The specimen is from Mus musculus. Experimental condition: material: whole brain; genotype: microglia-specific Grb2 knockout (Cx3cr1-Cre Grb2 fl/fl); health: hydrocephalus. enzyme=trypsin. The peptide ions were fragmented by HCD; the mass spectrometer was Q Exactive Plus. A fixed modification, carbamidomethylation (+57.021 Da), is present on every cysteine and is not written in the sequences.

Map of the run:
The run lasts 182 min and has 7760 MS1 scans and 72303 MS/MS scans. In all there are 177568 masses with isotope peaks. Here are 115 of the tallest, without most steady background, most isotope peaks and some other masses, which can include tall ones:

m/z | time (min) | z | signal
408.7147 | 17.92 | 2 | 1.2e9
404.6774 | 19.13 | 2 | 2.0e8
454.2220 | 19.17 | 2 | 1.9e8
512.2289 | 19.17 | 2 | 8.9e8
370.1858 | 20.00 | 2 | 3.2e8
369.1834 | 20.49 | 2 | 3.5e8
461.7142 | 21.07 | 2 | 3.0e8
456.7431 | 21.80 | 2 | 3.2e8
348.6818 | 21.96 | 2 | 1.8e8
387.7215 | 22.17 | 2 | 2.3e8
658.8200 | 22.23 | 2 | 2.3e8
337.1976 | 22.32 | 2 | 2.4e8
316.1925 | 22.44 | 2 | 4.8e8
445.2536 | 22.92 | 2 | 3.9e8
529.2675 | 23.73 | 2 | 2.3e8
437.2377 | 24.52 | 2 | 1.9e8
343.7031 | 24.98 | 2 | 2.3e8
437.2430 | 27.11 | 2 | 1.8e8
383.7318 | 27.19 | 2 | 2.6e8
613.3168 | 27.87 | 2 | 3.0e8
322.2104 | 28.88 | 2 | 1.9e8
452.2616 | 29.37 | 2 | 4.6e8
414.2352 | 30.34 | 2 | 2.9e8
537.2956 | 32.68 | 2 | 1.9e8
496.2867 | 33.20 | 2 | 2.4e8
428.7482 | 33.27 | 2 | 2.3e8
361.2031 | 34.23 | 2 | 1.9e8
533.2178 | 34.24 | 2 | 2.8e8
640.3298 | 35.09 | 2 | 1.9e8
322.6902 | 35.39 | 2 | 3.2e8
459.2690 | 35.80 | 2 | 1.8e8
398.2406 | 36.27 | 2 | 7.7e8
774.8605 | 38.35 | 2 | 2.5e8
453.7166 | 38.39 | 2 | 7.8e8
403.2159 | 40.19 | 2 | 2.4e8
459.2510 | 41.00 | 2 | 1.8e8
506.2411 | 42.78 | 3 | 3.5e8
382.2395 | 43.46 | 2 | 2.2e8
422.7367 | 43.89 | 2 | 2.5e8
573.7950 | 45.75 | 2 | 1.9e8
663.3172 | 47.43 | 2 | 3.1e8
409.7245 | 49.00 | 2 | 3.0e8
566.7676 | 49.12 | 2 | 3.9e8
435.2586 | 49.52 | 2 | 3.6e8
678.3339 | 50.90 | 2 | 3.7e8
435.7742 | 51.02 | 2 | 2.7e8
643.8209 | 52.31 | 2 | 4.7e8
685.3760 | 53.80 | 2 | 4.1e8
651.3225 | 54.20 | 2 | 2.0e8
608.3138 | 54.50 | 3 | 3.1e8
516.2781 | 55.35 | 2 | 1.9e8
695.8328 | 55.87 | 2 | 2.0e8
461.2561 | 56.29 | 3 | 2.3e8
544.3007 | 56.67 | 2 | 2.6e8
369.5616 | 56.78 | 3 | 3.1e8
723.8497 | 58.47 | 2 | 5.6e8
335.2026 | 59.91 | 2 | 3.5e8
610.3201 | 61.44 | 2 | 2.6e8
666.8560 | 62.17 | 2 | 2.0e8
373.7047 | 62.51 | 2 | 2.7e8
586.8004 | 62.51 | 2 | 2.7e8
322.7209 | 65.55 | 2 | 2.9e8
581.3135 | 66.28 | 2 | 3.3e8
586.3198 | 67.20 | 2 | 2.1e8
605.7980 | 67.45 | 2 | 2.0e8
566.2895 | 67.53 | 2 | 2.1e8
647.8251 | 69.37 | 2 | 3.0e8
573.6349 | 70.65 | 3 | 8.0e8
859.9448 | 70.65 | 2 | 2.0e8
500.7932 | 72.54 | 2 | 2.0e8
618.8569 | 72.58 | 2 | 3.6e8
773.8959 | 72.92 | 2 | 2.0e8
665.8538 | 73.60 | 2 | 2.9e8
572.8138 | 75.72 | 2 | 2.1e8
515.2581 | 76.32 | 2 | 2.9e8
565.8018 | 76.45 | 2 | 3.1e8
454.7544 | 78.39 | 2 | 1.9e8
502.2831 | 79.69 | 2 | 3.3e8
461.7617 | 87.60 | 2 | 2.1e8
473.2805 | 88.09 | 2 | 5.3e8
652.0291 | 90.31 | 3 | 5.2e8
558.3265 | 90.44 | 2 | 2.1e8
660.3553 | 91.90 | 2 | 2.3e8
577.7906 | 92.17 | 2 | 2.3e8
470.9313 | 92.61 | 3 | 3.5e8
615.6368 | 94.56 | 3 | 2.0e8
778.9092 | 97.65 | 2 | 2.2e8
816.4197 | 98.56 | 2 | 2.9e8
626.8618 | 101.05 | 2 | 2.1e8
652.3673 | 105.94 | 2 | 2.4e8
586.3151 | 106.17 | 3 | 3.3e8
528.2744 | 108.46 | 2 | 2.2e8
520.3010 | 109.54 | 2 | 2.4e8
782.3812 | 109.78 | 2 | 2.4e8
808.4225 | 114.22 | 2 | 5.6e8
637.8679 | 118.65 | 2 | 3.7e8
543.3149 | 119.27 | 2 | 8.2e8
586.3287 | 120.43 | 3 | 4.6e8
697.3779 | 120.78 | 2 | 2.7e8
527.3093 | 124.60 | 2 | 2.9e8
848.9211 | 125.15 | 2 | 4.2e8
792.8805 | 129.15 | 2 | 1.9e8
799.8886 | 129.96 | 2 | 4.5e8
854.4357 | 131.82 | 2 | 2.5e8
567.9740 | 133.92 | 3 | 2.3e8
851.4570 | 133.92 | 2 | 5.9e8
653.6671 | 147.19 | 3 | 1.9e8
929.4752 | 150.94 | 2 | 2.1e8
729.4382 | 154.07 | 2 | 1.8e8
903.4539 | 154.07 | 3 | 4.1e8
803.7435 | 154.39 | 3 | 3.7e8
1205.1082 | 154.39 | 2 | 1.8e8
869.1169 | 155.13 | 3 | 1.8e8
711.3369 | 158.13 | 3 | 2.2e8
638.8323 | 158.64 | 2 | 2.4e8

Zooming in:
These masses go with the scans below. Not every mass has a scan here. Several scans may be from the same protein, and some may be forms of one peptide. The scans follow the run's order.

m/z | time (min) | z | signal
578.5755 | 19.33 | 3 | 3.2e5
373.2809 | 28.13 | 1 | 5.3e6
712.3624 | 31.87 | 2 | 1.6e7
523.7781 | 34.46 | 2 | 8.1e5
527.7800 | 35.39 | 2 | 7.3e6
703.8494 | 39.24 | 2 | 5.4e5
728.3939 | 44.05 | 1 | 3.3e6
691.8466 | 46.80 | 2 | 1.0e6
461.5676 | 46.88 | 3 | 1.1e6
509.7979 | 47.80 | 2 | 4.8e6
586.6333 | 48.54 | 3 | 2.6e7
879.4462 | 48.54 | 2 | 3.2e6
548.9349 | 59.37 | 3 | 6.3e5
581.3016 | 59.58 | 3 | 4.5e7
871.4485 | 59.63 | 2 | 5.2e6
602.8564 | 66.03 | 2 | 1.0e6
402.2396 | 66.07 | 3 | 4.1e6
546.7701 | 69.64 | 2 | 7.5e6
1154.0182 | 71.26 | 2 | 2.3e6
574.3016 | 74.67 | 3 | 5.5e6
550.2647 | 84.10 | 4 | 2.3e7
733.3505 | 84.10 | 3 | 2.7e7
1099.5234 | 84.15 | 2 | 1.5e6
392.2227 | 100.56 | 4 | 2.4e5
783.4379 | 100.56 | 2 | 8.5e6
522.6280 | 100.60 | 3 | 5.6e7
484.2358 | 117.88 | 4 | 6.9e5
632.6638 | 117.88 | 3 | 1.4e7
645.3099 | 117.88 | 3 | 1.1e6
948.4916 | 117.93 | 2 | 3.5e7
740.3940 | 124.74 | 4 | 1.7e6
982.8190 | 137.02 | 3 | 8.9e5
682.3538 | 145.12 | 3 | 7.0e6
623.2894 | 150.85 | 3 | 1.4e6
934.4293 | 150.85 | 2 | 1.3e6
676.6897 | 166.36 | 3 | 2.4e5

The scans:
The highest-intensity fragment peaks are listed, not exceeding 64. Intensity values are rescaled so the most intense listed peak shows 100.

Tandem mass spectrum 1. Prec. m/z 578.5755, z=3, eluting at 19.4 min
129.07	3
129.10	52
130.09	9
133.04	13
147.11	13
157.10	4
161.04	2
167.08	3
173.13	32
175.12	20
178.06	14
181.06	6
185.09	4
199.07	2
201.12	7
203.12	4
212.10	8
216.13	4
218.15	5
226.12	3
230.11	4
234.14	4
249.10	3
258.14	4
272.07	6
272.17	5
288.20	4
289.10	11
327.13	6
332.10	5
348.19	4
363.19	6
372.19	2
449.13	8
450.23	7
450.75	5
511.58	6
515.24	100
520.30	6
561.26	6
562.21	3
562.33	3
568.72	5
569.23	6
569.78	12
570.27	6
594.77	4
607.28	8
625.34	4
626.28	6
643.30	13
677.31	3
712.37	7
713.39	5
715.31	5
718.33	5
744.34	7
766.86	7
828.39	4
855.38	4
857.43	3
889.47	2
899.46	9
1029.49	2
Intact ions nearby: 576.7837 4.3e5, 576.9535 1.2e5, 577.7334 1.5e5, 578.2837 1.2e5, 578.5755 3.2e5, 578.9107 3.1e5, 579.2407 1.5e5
Assignment: CQCPSASAQHCVNSK (high, 99%)
Fragment ions:
147.11 y1
234.14 y2
348.19 y3
607.28 y5
744.34 y6
594.77 y11 2+
643.30 y12 2+
289.10 b2
449.13 b3
129.10 y1-H2O
130.09 y1-NH3
216.13 y2-H2O
855.38 y7-NH3
272.07 b2-NH3
133.04 a1

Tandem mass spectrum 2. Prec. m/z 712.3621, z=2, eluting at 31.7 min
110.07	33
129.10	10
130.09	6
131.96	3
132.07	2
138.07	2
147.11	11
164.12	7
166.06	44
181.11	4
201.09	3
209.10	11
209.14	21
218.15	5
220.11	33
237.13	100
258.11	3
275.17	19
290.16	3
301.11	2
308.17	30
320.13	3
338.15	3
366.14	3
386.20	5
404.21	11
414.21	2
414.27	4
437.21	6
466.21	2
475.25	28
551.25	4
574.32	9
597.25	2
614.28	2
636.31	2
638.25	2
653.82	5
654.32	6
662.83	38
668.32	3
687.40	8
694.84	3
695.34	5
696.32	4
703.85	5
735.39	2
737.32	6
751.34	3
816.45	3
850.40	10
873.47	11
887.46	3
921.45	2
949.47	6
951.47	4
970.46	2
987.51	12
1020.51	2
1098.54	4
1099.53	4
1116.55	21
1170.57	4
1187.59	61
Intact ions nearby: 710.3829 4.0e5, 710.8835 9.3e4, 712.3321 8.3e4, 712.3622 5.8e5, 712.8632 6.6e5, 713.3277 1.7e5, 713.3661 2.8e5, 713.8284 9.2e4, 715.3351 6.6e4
Assignment: VHAENGELVAEGAK (high, 99%)
Fragment ions:
147.11 y1
218.15 y2
275.17 y3
404.21 y4
475.25 y5
574.32 y6
687.40 y7
816.45 y8
873.47 y9
987.51 y10
1116.55 y11
1187.59 y12
662.83 y13 2+
237.13 b2
308.17 b3
437.21 b4
551.25 b5
737.32 b7
850.40 b8
949.47 b9
1020.51 b10
129.10 y1-H2O
130.09 y1-NH3
386.20 y4-H2O
1098.54 y11-H2O
1099.53 y11-NH3
1170.57 y12-NH3
653.82 y13-H2O 2+
654.32 y13-NH3 2+
290.16 b3-H2O
209.14 a2
703.85 precursor-NH3 2+
181.11 internal HA-CO
201.09 internal AE
209.10 internal HA
258.11 internal AEG
301.11 internal ENG
320.13 internal HAE-H2O
338.15 internal HAE
110.07 imm(H)

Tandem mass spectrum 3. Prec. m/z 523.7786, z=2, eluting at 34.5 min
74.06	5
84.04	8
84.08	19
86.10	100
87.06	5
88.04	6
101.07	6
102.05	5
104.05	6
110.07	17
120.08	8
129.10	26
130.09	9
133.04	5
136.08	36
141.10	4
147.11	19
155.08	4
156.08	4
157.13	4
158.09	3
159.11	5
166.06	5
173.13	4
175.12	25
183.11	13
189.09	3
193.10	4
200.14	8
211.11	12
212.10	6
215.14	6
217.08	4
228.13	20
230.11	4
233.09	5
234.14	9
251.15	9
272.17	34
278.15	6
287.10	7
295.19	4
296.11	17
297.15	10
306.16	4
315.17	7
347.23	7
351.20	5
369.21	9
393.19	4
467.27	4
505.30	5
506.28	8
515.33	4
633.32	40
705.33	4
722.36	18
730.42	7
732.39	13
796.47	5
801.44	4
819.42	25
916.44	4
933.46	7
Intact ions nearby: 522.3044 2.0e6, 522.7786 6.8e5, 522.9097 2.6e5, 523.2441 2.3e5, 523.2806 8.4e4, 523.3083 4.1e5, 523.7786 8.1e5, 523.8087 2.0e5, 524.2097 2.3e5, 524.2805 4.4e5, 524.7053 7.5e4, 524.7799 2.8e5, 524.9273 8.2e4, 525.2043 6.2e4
Assignment: LNSVGNDLSK (high, 99%)
Fragment ions:
147.11 y1
234.14 y2
347.23 y3
633.32 y6
732.39 y7
819.42 y8
933.46 y9
228.13 b2
315.17 b3
129.10 y1-H2O
130.09 y1-NH3
916.44 y9-NH3
211.11 b2-NH3
297.15 b3-H2O
200.14 a2
287.10 internal GND
84.08 imm(K-NH3)
86.10 imm(L/I)
87.06 imm(N)
88.04 imm(D)

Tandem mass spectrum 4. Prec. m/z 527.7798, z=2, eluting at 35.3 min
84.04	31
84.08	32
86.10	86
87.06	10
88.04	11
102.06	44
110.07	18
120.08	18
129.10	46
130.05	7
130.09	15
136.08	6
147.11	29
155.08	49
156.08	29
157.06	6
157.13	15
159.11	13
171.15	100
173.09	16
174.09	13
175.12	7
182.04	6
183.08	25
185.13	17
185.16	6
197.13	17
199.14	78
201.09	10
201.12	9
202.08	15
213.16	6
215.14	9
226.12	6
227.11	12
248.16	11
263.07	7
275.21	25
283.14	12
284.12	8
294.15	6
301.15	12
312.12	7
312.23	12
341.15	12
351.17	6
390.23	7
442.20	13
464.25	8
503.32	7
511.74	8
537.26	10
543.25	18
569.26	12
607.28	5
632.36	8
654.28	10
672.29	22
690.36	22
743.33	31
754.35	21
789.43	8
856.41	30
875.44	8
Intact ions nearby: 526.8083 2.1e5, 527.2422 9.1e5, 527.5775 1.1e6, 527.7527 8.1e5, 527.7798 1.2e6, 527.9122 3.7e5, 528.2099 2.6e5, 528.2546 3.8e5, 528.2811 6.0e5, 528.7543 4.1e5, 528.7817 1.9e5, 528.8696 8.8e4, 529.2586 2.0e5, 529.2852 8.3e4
Assignment: VVLAETTNAH (high, 99%)
Fragment ions:
156.08 y1
227.11 y2
341.15 y3
442.20 y4
543.25 y5
672.29 y6
743.33 y7
856.41 y8
199.14 b2
312.23 b3
654.28 y6-H2O
171.15 a2
84.04 imm(E-H2O)
86.10 imm(L/I)
87.06 imm(N)
102.06 imm(E)
110.07 imm(H)

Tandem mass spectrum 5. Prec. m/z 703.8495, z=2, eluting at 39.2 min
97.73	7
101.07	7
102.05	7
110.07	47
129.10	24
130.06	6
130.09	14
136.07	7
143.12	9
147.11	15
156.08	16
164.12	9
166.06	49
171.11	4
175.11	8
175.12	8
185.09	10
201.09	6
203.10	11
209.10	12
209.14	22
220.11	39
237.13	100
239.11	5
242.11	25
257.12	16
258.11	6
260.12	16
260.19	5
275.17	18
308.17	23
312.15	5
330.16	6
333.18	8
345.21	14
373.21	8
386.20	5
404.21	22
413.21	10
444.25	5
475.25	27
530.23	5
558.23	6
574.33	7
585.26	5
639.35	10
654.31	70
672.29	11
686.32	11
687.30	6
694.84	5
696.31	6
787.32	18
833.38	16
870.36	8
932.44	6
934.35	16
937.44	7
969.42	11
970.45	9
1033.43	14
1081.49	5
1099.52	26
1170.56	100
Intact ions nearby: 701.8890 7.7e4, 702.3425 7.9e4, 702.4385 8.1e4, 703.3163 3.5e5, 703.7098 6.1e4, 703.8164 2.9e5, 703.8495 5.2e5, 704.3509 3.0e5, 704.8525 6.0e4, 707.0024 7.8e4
Relative to scan 2, the neutral mass is about 17.03 Da lighter. Recurring here: scan 2's b2, b3, y1, y3, y4 and y5. Shifted by that mass, divided by the ion's charge: scan 2's b8 to 833.38, b9 to 932.44, y11 to 1099.52, y12 to 1170.56, y13 2+ to 654.31.
Assignment: VHAEN(-17.03)GELVAEGAK (medium, 70%) / other (very low, 30%)
Fragment ions:
147.11 y1
275.17 y3
404.21 y4
475.25 y5
1099.52 y11
1170.56 y12
654.31 y13 2+
237.13 b2
308.17 b3
833.38 b8
932.44 b9
129.10 y1-H2O
130.09 y1-NH3
386.20 y4-H2O
209.14 a2
143.12 internal VA-CO
171.11 internal VA
201.09 internal AE
209.10 internal HA
258.11 internal AEG
102.05 imm(E)
110.07 imm(H)

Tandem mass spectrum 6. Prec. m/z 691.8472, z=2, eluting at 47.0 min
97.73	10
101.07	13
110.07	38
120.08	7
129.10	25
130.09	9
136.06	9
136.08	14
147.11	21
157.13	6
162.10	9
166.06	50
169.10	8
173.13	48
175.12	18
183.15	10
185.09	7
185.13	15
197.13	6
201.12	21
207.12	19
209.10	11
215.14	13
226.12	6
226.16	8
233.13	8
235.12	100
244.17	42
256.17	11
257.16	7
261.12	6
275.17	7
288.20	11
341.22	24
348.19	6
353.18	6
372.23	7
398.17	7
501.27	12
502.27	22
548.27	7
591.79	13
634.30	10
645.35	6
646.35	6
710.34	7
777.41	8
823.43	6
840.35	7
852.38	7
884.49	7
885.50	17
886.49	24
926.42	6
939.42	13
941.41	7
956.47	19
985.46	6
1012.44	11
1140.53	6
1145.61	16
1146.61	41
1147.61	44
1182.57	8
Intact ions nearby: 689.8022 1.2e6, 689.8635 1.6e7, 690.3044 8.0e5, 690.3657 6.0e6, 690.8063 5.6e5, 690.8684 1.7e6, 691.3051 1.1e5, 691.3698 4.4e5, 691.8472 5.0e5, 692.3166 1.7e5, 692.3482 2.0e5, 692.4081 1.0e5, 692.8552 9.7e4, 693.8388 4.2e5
Assignment: SLSGSQIDDHVPK (high, 99%)
Fragment ions:
147.11 y1
244.17 y2
710.34 y6
823.43 y7
548.27 y10 2+
1182.57 y11
591.79 y11 2+
201.12 b2
129.10 y1-H2O
130.09 y1-NH3
226.16 y2-H2O
173.13 a2
101.07 imm(Q)
110.07 imm(H)

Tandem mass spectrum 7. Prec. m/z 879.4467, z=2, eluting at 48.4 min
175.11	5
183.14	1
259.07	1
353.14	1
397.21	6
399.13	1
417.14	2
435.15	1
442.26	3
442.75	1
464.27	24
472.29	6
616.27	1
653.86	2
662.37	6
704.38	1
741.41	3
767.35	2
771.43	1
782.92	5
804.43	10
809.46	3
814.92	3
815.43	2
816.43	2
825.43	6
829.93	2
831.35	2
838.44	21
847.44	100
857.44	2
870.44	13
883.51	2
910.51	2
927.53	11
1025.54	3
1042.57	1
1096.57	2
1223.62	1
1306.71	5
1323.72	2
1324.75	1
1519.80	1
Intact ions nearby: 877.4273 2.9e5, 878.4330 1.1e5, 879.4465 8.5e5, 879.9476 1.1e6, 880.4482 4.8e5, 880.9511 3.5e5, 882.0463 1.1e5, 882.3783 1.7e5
Assignment: EM(+15.99)GTPLADTPTRPVTR (fairly high, 90%)
Fragment ions:
472.29 y4
927.53 y8
464.27 y8 2+
1042.57 y9
1323.72 y12
662.37 y12 2+
741.41 y14 2+
814.92 y15 2+
435.15 b4
831.35 b8
809.46 y7-NH3
910.51 y8-NH3
1025.54 y9-NH3
1096.57 y10-NH3
1306.71 y12-NH3
653.86 y12-NH3 2+
704.38 y13-NH3 2+
782.92 y15-CH4SO 2+
417.14 b4-H2O
767.35 b8-CH4SO
847.44 precursor-CH4SO 2+
870.44 precursor-H2O 2+
397.21 internal PLAD

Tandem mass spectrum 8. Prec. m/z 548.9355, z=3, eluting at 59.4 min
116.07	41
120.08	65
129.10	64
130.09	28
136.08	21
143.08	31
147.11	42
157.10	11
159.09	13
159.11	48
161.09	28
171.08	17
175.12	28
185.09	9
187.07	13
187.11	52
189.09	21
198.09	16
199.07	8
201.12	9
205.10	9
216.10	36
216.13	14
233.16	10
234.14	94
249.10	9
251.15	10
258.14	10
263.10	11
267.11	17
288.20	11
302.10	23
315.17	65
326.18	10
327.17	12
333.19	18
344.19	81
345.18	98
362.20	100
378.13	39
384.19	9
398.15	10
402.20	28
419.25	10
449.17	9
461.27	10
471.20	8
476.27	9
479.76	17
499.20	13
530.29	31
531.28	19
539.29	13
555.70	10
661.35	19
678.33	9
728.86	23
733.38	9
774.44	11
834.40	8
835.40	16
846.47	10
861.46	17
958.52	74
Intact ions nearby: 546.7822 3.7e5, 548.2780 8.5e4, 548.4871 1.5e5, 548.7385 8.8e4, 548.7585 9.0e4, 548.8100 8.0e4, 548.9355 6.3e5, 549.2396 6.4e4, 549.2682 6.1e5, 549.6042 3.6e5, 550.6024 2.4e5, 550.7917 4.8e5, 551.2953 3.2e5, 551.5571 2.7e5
Assignment: STTMEHPSLGQLSEK (high, 98%)
Fragment ions:
147.11 y1
476.27 y4
661.35 y6
774.44 y7
861.46 y8
958.52 y9
479.76 y9 2+
678.33 y12 2+
728.86 y13 2+
189.09 b2
129.10 y1-H2O
130.09 y1-NH3
258.14 y2-H2O
345.18 y3-H2O
539.29 y10-H2O 2+
171.08 b2-H2O
161.09 a2
398.15 internal MEH
499.20 internal TMEH

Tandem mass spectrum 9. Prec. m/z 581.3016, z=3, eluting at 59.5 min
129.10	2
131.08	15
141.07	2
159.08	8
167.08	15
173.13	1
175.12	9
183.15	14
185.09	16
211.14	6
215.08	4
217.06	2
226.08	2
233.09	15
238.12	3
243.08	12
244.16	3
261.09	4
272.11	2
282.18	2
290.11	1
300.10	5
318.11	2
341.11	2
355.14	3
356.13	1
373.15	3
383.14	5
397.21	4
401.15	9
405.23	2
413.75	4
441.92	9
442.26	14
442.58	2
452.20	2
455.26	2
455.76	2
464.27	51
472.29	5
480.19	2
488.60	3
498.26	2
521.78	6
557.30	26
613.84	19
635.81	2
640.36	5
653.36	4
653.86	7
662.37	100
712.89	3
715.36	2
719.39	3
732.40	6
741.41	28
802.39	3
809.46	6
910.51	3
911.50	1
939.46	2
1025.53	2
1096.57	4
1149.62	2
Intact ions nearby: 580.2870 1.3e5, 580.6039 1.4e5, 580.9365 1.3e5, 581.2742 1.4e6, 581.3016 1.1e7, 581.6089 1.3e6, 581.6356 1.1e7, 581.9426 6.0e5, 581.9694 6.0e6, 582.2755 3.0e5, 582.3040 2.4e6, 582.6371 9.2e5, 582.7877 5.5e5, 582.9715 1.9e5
Compared with scan 7, this peptide measures about 16.00 Da lighter. Recurring here: that scan's y4, y8 2+, y12 2+ and y14 2+.
Assignment: EMGTPLADTPTRPVTR (high, 99%)
Fragment ions:
175.12 y1
472.29 y4
413.75 y7 2+
464.27 y8 2+
521.78 y9 2+
557.30 y10 2+
613.84 y11 2+
662.37 y12 2+
712.89 y13 2+
741.41 y14 2+
261.09 b2
318.11 b3
635.81 b12 2+
455.26 y4-NH3
809.46 y7-NH3
405.23 y7-NH3 2+
910.51 y8-NH3
455.76 y8-NH3 2+
1025.53 y9-NH3
1096.57 y10-NH3
653.36 y12-H2O 2+
653.86 y12-NH3 2+
732.40 y14-H2O 2+
243.08 b2-H2O
300.10 b3-H2O
401.15 b4-H2O
233.09 a2
290.11 a3
131.08 internal GT-CO
141.07 internal GT-H2O
159.08 internal GT
183.15 internal PL-CO
211.14 internal PL
282.18 internal PLA
397.21 internal PLAD

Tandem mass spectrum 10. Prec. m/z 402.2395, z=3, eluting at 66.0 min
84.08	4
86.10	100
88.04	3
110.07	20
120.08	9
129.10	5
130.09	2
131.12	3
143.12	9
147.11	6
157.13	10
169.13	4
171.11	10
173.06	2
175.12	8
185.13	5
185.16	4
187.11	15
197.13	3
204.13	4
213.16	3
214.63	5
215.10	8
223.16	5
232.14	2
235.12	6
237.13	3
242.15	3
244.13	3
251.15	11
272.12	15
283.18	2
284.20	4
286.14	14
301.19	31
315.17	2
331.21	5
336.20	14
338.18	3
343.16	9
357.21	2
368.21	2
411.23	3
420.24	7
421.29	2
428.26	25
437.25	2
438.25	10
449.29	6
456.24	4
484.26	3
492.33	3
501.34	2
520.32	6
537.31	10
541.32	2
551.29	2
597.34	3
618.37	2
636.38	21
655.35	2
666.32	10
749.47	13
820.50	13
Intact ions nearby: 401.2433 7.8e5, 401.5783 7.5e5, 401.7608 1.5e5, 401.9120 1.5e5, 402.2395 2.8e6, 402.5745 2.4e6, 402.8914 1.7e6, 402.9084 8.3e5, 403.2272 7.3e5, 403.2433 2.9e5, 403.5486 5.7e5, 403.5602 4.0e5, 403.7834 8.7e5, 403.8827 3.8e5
Assignment: LGDVAIVVHPGK (high, 99%)
Fragment ions:
147.11 y1
204.13 y2
301.19 y3
438.25 y4
537.31 y5
636.38 y6
749.47 y7
820.50 y8
171.11 b2
286.14 b3
456.24 b5
129.10 y1-H2O
130.09 y1-NH3
187.11 y2-NH3
283.18 y3-H2O
420.24 y4-H2O
143.12 a2
157.13 internal AI-CO
173.06 internal GD
185.13 internal AI
185.16 internal IV-CO
213.16 internal IV
215.10 internal DV
235.12 internal HP
237.13 internal VH
272.12 internal GDV
284.20 internal VAI
336.20 internal VVH
343.16 internal GDVA
449.29 internal IVVH
84.08 imm(K-NH3)
86.10 imm(L/I)
88.04 imm(D)
110.07 imm(H)

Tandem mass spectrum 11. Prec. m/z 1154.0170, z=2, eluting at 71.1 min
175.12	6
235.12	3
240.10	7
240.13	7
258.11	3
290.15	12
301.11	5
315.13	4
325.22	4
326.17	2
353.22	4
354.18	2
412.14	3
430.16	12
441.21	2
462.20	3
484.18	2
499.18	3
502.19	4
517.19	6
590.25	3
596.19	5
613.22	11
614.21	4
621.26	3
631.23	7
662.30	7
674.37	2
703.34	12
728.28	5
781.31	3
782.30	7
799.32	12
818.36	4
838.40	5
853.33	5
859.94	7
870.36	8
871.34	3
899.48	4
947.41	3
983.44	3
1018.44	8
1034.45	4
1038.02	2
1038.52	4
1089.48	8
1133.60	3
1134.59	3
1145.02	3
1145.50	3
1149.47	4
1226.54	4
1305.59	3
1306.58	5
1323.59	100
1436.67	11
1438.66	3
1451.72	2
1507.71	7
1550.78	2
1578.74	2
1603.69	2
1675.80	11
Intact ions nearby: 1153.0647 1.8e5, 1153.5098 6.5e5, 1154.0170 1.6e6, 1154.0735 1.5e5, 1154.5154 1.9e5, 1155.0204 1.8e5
Assignment: (+43.01)-SQGDSNPAAIPHAAEDIQGDDR (fairly high, 85%) / other (very low, 15%)
Fragment ions:
175.12 y1
290.15 y2
462.20 y4
590.25 y5
703.34 y6
818.36 y7
947.41 y8
1018.44 y9
1089.48 y10
1226.54 y11
1323.59 y12
662.30 y12 2+
1436.67 y13
1507.71 y14
1578.74 y15
1675.80 y16
838.40 y16 2+
1305.59 y12-H2O
1145.50 precursor-NH3 2+
235.12 internal PH
240.13 internal PAA
301.11 internal QGD
353.22 internal PAAI
354.18 internal NPAA
621.26 internal PHAAED

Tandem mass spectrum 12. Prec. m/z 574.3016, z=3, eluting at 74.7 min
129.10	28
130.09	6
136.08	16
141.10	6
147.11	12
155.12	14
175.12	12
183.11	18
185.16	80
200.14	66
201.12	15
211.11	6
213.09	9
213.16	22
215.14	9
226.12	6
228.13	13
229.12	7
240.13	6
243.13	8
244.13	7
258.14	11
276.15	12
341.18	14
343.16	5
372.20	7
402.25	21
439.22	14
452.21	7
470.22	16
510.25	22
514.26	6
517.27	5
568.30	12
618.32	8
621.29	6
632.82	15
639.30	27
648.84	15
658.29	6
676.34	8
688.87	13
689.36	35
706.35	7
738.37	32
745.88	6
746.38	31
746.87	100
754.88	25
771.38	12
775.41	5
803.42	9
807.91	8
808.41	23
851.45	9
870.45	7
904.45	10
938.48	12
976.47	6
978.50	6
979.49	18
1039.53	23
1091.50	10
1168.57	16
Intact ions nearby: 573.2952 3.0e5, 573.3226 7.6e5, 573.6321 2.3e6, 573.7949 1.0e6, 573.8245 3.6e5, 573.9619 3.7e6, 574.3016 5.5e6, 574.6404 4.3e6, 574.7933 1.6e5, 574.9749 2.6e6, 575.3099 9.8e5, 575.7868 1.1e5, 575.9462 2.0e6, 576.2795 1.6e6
Assignment: VLPDKETSLVEAYEK (fairly high, 90%)
Fragment ions:
147.11 y1
276.15 y2
439.22 y3
510.25 y4
639.30 y5
738.37 y6
851.45 y7
938.48 y8
1039.53 y9
1168.57 y10
648.84 y11 2+
706.35 y12 2+
754.88 y13 2+
213.16 b2
870.45 b8
129.10 y1-H2O
130.09 y1-NH3
258.14 y2-H2O
211.11 y3-H2O 2+
621.29 y5-H2O
745.88 y13-H2O 2+
185.16 a2
568.30 precursor-H2O 3+
183.11 internal SL-H2O
201.12 internal SL
213.09 internal PD
229.12 internal VE
244.13 internal DK
341.18 internal PDK
470.22 internal PDKE
136.08 imm(Y)

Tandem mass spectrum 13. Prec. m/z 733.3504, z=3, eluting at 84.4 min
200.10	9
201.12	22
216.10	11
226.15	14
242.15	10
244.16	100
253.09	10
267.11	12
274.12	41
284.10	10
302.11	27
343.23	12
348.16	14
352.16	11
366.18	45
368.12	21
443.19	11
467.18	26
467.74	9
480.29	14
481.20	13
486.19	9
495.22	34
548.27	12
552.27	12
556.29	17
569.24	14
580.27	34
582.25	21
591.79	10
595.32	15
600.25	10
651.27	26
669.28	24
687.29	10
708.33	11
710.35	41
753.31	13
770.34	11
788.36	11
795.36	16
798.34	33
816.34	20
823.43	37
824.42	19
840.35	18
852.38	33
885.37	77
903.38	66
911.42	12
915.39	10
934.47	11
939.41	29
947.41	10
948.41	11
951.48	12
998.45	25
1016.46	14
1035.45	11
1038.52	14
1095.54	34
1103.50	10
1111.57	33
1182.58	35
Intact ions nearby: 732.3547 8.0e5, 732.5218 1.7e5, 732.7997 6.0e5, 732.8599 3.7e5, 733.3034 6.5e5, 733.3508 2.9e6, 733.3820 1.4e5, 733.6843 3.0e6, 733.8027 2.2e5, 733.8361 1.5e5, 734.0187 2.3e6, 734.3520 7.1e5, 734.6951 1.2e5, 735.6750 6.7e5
Compared with scan 6, the neutral mass is about 815.35 Da heavier. The peaks in common include that scan's y2, y6, y7, y10 2+, y11 and y11 2+. Shifted by that mass: scan 6's b2 to 1016.46 (b9 here).
Assignment: DLHESSFSLSGSQIDDHVPK (high, 99%)
Fragment ions:
244.16 y2
343.23 y3
480.29 y4
595.32 y5
710.35 y6
823.43 y7
951.48 y8
1038.52 y9
1095.54 y10
548.27 y10 2+
1182.58 y11
591.79 y11 2+
366.18 b3
495.22 b4
582.25 b5
669.28 b6
903.38 b8
1016.46 b9
1103.50 b10
226.15 y2-H2O
934.47 y8-NH3
467.74 y8-NH3 2+
348.16 b3-H2O
651.27 b6-H2O
798.34 b7-H2O
885.37 b8-H2O
443.19 b8-H2O 2+
998.45 b9-H2O
201.12 a2
216.10 internal SQ
242.15 internal QI
253.09 internal DH
267.11 internal HE
352.16 internal DHV
368.12 internal DDH
481.20 internal IDDH

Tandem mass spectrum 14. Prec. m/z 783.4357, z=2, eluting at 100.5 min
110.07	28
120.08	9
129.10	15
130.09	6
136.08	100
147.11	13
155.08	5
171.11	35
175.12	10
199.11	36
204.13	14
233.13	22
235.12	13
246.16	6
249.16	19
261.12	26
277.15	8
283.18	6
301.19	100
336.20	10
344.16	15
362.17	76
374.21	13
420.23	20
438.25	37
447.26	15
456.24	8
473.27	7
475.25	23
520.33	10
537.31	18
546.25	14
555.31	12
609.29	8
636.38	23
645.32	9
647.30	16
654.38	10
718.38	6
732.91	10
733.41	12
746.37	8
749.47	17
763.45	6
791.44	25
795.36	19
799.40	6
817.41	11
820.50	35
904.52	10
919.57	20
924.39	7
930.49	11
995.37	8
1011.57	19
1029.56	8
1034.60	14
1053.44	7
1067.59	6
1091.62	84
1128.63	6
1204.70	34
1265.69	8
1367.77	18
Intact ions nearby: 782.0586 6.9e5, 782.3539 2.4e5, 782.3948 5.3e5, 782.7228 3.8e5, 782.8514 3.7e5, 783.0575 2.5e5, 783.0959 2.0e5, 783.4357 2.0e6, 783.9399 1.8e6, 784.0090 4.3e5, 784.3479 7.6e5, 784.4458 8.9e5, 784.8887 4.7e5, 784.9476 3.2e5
Against scan 10, the neutral mass is about 361.16 Da heavier. Shared peaks include scan 10's y1, y2, y3, y4, y5, y6, y7 and y8. Shifted by that mass: scan 10's b3 to 647.30 (b6 here), b5 to 817.41 (b8 here).
Assignment: TPYLGDVAIVVHPGK (high, 99%)
Fragment ions:
147.11 y1
204.13 y2
301.19 y3
438.25 y4
537.31 y5
636.38 y6
749.47 y7
820.50 y8
919.57 y9
1034.60 y10
1091.62 y11
1204.70 y12
1367.77 y13
732.91 y14 2+
199.11 b2
362.17 b3
475.25 b4
647.30 b6
746.37 b7
817.41 b8
930.49 b9
1029.56 b10
1128.63 b11
1265.69 b12
129.10 y1-H2O
130.09 y1-NH3
283.18 y3-H2O
420.23 y4-H2O
344.16 b3-H2O
799.40 b8-H2O
171.11 a2
447.26 a4
718.38 a7
155.08 internal PG
233.13 internal PY-CO
235.12 internal HP
249.16 internal YL-CO
261.12 internal PY
277.15 internal YL
336.20 internal VVH
374.21 internal PYL
546.25 internal PYLGD
110.07 imm(H)
136.08 imm(Y)
733.41 y14 2+ isotope

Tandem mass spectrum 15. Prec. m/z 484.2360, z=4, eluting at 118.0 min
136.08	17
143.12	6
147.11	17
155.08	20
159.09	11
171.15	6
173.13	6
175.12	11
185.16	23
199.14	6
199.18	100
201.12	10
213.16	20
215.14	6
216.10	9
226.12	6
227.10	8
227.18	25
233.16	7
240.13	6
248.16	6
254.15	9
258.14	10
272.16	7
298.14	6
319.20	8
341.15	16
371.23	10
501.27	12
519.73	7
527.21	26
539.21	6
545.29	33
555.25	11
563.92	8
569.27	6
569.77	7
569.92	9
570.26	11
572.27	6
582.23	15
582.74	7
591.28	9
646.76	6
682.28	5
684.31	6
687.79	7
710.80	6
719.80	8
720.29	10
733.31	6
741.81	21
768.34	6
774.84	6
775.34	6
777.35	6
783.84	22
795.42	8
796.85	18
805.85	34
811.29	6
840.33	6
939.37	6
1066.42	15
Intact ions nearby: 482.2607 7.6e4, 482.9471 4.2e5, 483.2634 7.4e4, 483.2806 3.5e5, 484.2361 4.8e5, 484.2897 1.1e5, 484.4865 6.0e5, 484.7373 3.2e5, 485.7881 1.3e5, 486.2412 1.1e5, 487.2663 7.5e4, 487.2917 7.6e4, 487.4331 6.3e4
Assignment: IIPGADADVVVWDPEATK, carrying a calcium ion in place of two protons (+37.947 Da) at an undetermined site (fairly high, 90%)
Fragment ions:
147.11 y1
248.16 y2
319.20 y3
545.29 y5
591.28 y10 2+
684.31 y12 2+
777.35 y14 2+
805.85 y15 2+
227.18 b2
733.31 y13-NH3 2+
768.34 y14-H2O 2+
796.85 y15-H2O 2+
199.18 a2
226.12 internal PGA
298.14 internal PEA
341.15 internal PGAD
527.21 internal PGADAD
159.09 imm(W)

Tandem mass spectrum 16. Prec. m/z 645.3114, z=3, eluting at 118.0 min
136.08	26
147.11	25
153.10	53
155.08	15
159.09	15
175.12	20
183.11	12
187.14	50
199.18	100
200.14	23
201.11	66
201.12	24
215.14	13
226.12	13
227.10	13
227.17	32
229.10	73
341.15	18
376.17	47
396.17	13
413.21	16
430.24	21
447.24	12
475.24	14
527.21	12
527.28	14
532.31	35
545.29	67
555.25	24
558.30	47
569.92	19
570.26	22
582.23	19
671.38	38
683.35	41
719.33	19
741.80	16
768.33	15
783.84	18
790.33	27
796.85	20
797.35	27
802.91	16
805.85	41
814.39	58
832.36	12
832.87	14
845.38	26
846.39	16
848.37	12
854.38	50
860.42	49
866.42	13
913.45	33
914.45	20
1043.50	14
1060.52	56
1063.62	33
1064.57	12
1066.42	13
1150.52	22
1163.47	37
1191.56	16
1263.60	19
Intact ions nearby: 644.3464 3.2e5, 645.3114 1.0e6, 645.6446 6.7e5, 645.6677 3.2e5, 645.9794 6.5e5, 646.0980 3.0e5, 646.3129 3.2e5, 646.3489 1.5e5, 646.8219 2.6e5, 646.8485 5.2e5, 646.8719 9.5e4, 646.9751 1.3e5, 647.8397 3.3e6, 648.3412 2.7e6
Assignment: IIPGADADVVVWDPEATK with a calcium ion in place of two protons (+37.947 Da) (unlocalised) (low, 40%) / other (low, 60%)
Fragment ions:
147.11 y1
545.29 y5
805.85 y15 2+
854.38 y16 2+
569.92 y16 3+
227.17 b2
527.28 y5-H2O
796.85 y15-H2O 2+
845.38 y16-H2O 2+
199.18 a2
226.12 internal PGA
159.09 imm(W)
570.26 y16 3+ isotope
797.35 y15-H2O 2+ isotope

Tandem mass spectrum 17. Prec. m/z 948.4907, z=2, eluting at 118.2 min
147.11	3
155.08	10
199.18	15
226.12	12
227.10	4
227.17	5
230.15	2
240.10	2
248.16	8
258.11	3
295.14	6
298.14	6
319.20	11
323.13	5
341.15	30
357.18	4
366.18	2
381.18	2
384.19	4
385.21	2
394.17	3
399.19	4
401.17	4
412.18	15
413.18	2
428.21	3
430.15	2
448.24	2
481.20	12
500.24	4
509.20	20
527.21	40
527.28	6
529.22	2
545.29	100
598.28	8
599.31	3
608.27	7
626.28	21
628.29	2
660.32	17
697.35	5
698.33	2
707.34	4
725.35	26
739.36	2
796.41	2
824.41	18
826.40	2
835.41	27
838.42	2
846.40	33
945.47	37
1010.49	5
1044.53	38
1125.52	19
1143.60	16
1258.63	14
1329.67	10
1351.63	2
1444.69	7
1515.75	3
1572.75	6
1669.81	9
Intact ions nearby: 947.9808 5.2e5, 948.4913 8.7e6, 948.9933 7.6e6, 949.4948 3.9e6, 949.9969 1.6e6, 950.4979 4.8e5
Relative to scan 15, this peptide measures about 37.95 Da lighter. The peaks in common include scan 15's b2, y1, y2, y3 and y5.
Assignment: IIPGADADVVVWDPEATK (high, 99%)
Fragment ions:
147.11 y1
248.16 y2
319.20 y3
448.24 y4
545.29 y5
660.32 y6
846.40 y7
945.47 y8
1044.53 y9
1143.60 y10
1258.63 y11
1329.67 y12
1444.69 y13
1572.75 y15
1669.81 y16
835.41 y16 2+
227.17 b2
230.15 y2-H2O
527.28 y5-H2O
826.40 y16-H2O 2+
199.18 a2
155.08 internal PG
226.12 internal PGA
227.10 internal PE
258.11 internal ADA
298.14 internal PEA
341.15 internal PGAD
385.21 internal ADVV
399.19 internal PEAT
401.17 internal DADV
412.18 internal PGADA
527.21 internal PGADAD

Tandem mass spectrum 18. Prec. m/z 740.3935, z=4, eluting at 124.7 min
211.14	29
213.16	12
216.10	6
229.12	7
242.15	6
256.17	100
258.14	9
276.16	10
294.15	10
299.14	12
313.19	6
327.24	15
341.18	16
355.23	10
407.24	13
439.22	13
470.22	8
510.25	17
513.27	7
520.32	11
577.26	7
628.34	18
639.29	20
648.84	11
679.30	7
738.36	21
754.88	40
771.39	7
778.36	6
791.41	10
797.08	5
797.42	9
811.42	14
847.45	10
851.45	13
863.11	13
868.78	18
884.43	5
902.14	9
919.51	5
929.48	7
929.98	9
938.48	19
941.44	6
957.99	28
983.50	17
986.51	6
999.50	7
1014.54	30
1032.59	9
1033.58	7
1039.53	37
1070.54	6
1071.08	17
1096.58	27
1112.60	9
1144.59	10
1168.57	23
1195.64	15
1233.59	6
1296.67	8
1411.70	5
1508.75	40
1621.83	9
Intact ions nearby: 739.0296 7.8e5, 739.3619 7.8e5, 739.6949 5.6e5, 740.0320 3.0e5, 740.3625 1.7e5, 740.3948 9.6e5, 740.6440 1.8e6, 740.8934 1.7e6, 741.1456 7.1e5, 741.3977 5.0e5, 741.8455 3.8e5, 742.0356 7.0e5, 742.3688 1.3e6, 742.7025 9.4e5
Against scan 12, this peptide measures about 1237.66 Da heavier. Shared peaks include scan 12's y5, y6, y7, y8, y9, y10, y11 2+ and y13 2+.
Assignment: AALVGGTTM(+15.99)IIGHVLPDKETSLVEAYEK (high, 99%)
Fragment ions:
276.16 y2
439.22 y3
510.25 y4
639.29 y5
738.36 y6
851.45 y7
938.48 y8
1039.53 y9
1168.57 y10
1296.67 y11
648.84 y11 2+
1411.70 y12
1508.75 y13
754.88 y13 2+
1621.83 y14
811.42 y14 2+
929.48 y16 2+
957.99 y17 2+
1014.54 y18 2+
1071.08 y19 2+
1144.59 y20 2+
797.08 y21 3+
868.78 y24 3+
256.17 b3
355.23 b4
258.14 y2-H2O
1112.60 y20-CH4SO 2+
327.24 a4
211.14 internal LP
213.16 internal LV
216.10 internal GGT
229.12 internal VE
294.15 internal GHV
341.18 internal PDK
407.24 internal IGHV
470.22 internal PDKE
797.42 y21 3+ isotope
929.98 y16 2+ isotope

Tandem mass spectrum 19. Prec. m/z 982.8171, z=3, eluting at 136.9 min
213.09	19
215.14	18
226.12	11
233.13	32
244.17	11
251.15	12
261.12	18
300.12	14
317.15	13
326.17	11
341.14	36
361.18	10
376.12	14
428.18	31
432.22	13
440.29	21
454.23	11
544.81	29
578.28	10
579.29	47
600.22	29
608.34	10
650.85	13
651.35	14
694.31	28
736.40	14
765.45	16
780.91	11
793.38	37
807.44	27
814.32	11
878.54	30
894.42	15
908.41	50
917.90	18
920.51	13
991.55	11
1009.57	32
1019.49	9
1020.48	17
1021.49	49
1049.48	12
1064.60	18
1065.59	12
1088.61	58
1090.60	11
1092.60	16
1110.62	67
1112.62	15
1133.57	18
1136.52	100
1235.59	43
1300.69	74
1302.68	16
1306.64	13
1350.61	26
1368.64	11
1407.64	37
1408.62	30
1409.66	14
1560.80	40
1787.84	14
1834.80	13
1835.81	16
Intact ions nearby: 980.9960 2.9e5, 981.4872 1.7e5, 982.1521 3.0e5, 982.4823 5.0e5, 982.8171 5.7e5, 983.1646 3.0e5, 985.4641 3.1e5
Assignment: KPITPDLLMTPSDQGDVDLDVDFAADR selected as M+2 (high, 99%)
Fragment ions:
361.18 y3
432.22 y4
579.29 y5
694.31 y6
793.38 y7
908.41 y8
1021.49 y9
1136.52 y10
1235.59 y11
1350.61 y12
1407.64 y13
1834.80 y17
917.90 y17 2+
440.29 b4
765.45 b7
878.54 b8
1009.57 b9
1110.62 b10
991.55 b9-H2O
1092.60 b10-H2O
213.09 internal PD
215.14 internal IT
300.12 internal PSD
326.17 internal PDL
428.18 internal PSDQ
600.22 internal PSDQGD
1835.81 y17 isotope

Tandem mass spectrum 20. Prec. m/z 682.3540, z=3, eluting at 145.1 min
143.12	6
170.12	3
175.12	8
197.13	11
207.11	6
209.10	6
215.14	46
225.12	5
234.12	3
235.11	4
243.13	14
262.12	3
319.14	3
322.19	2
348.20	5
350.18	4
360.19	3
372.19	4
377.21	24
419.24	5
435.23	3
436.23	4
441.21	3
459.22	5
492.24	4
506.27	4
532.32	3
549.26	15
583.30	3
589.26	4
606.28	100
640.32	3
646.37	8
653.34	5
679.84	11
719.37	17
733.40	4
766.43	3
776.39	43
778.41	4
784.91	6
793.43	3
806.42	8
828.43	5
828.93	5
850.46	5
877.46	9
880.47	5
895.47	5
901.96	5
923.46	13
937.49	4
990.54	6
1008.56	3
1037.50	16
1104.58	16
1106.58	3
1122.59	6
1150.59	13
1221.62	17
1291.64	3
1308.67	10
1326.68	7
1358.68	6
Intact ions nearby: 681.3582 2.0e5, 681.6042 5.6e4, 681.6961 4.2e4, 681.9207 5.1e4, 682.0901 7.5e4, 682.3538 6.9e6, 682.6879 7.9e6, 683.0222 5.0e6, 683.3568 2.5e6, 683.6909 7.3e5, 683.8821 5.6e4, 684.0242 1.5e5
Assignment: ELFSPLHALNFGIGGDTTR (high, 99%)
Fragment ions:
175.12 y1
377.21 y3
492.24 y4
549.26 y5
606.28 y6
719.37 y7
360.19 y7 2+
776.39 y8
923.46 y9
1037.50 y10
1150.59 y11
1221.62 y12
1358.68 y13
679.84 y13 2+
784.91 y15 2+
828.43 y16 2+
901.96 y17 2+
243.13 b2
895.47 b8
1008.56 b9
1122.59 b10
1326.68 b12
589.26 y6-NH3
225.12 b2-H2O
372.19 b3-H2O
459.22 b4-H2O
806.42 b7-H2O
877.46 b8-H2O
990.54 b9-H2O
1104.58 b10-H2O
1308.67 b12-H2O
215.14 a2
207.11 internal FS-CO
209.10 internal HA
234.12 internal NF-CO
235.11 internal FS
262.12 internal NF
319.14 internal NFG
322.19 internal LHA
348.20 internal PLH
419.24 internal PLHA
435.23 internal SPLH
436.23 internal HALN
532.32 internal PLHAL
646.37 internal PLHALN
828.93 y16 2+ isotope

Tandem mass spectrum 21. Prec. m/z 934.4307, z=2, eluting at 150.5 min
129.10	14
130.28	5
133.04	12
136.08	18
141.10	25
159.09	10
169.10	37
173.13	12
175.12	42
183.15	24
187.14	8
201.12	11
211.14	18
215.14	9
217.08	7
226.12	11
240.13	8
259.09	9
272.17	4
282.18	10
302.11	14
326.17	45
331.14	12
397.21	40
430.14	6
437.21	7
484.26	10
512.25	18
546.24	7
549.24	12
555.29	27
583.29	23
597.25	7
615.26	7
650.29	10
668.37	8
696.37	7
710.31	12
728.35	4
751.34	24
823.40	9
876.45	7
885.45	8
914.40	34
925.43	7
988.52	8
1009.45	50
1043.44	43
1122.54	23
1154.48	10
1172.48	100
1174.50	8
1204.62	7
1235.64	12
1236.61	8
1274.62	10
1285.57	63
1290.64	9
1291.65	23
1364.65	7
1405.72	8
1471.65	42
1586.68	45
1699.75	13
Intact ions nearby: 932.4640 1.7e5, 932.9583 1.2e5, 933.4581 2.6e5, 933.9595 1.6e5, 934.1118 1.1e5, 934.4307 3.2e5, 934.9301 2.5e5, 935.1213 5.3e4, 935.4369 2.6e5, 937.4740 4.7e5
Assignment: APIDWIEEYTTGMADR (high, 99%)
Fragment ions:
175.12 y1
549.24 y5
650.29 y6
751.34 y7
914.40 y8
1043.44 y9
1172.48 y10
1285.57 y11
1471.65 y12
1586.68 y13
1699.75 y14
169.10 b2
282.18 b3
397.21 b4
583.29 b5
696.37 b6
1154.48 y10-H2O
141.10 a2
555.29 a5
668.37 a6
925.43 precursor-H2O 2+
183.15 internal PI-CO
211.14 internal PI
259.09 internal EE
302.11 internal DW
326.17 internal PID
512.25 internal PIDW
136.08 imm(Y)
159.09 imm(W)

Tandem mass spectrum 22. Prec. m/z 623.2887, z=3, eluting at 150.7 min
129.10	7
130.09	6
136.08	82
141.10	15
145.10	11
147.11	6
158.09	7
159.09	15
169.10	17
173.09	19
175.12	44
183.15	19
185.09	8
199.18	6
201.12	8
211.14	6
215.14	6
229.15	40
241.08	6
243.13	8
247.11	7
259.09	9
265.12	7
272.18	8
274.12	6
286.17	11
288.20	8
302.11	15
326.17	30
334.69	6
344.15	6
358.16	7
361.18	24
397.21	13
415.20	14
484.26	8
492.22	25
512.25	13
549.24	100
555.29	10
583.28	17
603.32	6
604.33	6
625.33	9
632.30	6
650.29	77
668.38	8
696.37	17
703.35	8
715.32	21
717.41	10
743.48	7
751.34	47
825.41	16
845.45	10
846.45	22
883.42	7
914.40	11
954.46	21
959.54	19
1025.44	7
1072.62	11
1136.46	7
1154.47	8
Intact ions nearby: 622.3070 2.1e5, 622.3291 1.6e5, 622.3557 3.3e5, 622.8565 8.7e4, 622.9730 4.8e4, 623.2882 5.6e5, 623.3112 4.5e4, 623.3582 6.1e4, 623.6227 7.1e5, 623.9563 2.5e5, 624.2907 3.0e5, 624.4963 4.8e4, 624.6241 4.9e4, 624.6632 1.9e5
The same neutral mass as scan 21, at another charge and at about the same time. The peaks in common include scan 21's b4, b5, b6, y1, y5, y6, y7 and y8.
Assignment: APIDWIEEYTTGMADR (high, 99%)
Fragment ions:
175.12 y1
361.18 y3
492.22 y4
549.24 y5
650.29 y6
751.34 y7
914.40 y8
169.10 b2
397.21 b4
583.28 b5
696.37 b6
825.41 b7
954.46 b8
158.09 y1-NH3
344.15 y3-NH3
1025.44 y9-H2O
1154.47 y10-H2O
141.10 a2
555.29 a5
668.38 a6
183.15 internal PI-CO
211.14 internal PI
215.14 internal IE-CO
241.08 internal EE-H2O
243.13 internal IE
247.11 internal YT-H2O
259.09 internal EE
265.12 internal YT
274.12 internal DW-CO
302.11 internal DW
326.17 internal PID
415.20 internal IDW
512.25 internal PIDW
625.33 internal PIDWI
136.08 imm(Y)
159.09 imm(W)

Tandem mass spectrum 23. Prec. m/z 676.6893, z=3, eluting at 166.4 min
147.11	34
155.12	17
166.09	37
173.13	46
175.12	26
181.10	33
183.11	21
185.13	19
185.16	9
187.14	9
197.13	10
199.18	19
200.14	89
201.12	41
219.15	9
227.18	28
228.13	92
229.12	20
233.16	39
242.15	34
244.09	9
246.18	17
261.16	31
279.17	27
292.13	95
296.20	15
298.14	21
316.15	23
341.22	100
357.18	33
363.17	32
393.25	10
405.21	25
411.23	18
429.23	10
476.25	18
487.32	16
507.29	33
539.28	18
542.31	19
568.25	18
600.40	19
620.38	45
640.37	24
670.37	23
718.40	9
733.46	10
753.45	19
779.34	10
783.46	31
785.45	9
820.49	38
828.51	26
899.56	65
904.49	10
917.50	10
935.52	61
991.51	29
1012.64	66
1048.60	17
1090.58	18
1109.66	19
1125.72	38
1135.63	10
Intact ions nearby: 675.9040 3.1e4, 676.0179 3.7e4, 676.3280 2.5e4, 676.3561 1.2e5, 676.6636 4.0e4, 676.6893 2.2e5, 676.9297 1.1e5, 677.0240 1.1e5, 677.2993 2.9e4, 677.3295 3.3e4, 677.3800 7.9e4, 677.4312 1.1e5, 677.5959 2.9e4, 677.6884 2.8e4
Assignment: YQALMDGLSLDSLLNFVK selected as M+1 (high, 99%)
Fragment ions:
147.11 y1
246.18 y2
393.25 y3
197.13 y3 2+
507.29 y4
620.38 y5
733.46 y6
820.49 y7
935.52 y8
1048.60 y9
1135.63 y10
292.13 b2
363.17 b3
476.25 b4
779.34 b7
917.50 y8-H2O
298.14 internal SLD-H2O
316.15 internal SLD
341.22 internal LLN
429.23 internal LSLD

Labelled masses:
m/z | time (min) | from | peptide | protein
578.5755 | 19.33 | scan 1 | CQCPSASAQHCVNSK | Itgb8
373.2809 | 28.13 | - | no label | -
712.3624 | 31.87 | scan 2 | VHAENGELVAEGAK | Dpysl5
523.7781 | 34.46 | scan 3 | LNSVGNDLSK | Itgb8
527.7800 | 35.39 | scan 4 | VVLAETTNAH | Dpysl5
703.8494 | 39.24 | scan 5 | VHAEN(-17.03)GELVAEGAK (uncertain) | Dpysl5, if the peptide is right
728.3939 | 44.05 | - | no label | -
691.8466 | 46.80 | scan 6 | SLSGSQIDDHVPK | Dpysl5
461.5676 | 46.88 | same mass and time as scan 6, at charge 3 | SLSGSQIDDHVPK | Dpysl5
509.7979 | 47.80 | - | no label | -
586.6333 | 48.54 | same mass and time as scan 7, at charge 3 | EM(+15.99)GTPLADTPTRPVTR | Dpysl5
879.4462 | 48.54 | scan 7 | EM(+15.99)GTPLADTPTRPVTR | Dpysl5
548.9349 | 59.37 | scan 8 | STTMEHPSLGQLSEK | Itgb8
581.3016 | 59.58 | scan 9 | EMGTPLADTPTRPVTR | Dpysl5
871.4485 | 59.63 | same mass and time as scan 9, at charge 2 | EMGTPLADTPTRPVTR | Dpysl5
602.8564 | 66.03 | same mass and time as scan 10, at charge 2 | LGDVAIVVHPGK | Dpysl5
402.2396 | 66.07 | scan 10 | LGDVAIVVHPGK | Dpysl5
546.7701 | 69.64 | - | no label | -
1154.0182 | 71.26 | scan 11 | (+43.01)-SQGDSNPAAIPHAAEDIQGDDR | Pafah1b2
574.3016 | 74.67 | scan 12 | VLPDKETSLVEAYEK | Dpysl5
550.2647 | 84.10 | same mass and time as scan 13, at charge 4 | DLHESSFSLSGSQIDDHVPK | Dpysl5
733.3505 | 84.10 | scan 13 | DLHESSFSLSGSQIDDHVPK | Dpysl5
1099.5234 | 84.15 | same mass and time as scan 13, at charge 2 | DLHESSFSLSGSQIDDHVPK | Dpysl5
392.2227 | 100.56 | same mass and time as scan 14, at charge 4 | TPYLGDVAIVVHPGK | Dpysl5
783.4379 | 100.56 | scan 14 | TPYLGDVAIVVHPGK | Dpysl5
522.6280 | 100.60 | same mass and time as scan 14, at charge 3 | TPYLGDVAIVVHPGK | Dpysl5
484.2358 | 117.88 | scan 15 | IIPGADADVVVWDPEATK with a calcium ion in place of two protons (+37.947 Da) (unlocalised) | Dpysl5
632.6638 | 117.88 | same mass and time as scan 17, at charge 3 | IIPGADADVVVWDPEATK | Dpysl5
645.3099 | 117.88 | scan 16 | IIPGADADVVVWDPEATK, carrying a calcium ion in place of two protons (+37.947 Da) at an undetermined site (only a guess) | Dpysl5, if the peptide is right
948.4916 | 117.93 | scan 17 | IIPGADADVVVWDPEATK | Dpysl5
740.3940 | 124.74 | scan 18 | AALVGGTTM(+15.99)IIGHVLPDKETSLVEAYEK | Dpysl5
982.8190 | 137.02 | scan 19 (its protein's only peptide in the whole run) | KPITPDLLMTPSDQGDVDLDVDFAADR selected as M+2 | Slc6a7 (rests on one peptide)
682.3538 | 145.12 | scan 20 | ELFSPLHALNFGIGGDTTR | Pafah1b2
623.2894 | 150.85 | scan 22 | APIDWIEEYTTGMADR | Alg2
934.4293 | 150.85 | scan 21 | APIDWIEEYTTGMADR | Alg2
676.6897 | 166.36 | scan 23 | YQALMDGLSLDSLLNFVK selected as M+1 | Nrdc

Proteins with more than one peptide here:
- Scans 1, 3 and 8: 3 peptides of Integrin beta-8 (Itgb8, Q0VBD0). These scans cover residues 166-175, 317-331 and 582-596 of its 767 residues.
- Scans 2, 4, 6, 7, 9, 10, 12, 13, 14, 15, 17 and 18: 10 peptides of Dihydropyrimidinase-related protein 5 (Dpysl5, Q9EQF6). These scans cover residues 88-115, 190-203, 266-275, 394-411, 490-504, 506-521 and 527-546 of its 564 residues. Scans 5 and 16 may belong here too.
- Scans 11 and 20: 2 peptides of Platelet-activating factor acetylhydrolase IB subunit alpha2 (Pafah1b2, Q61206). These scans cover residues 2-23 and 61-79 of its 229 residues.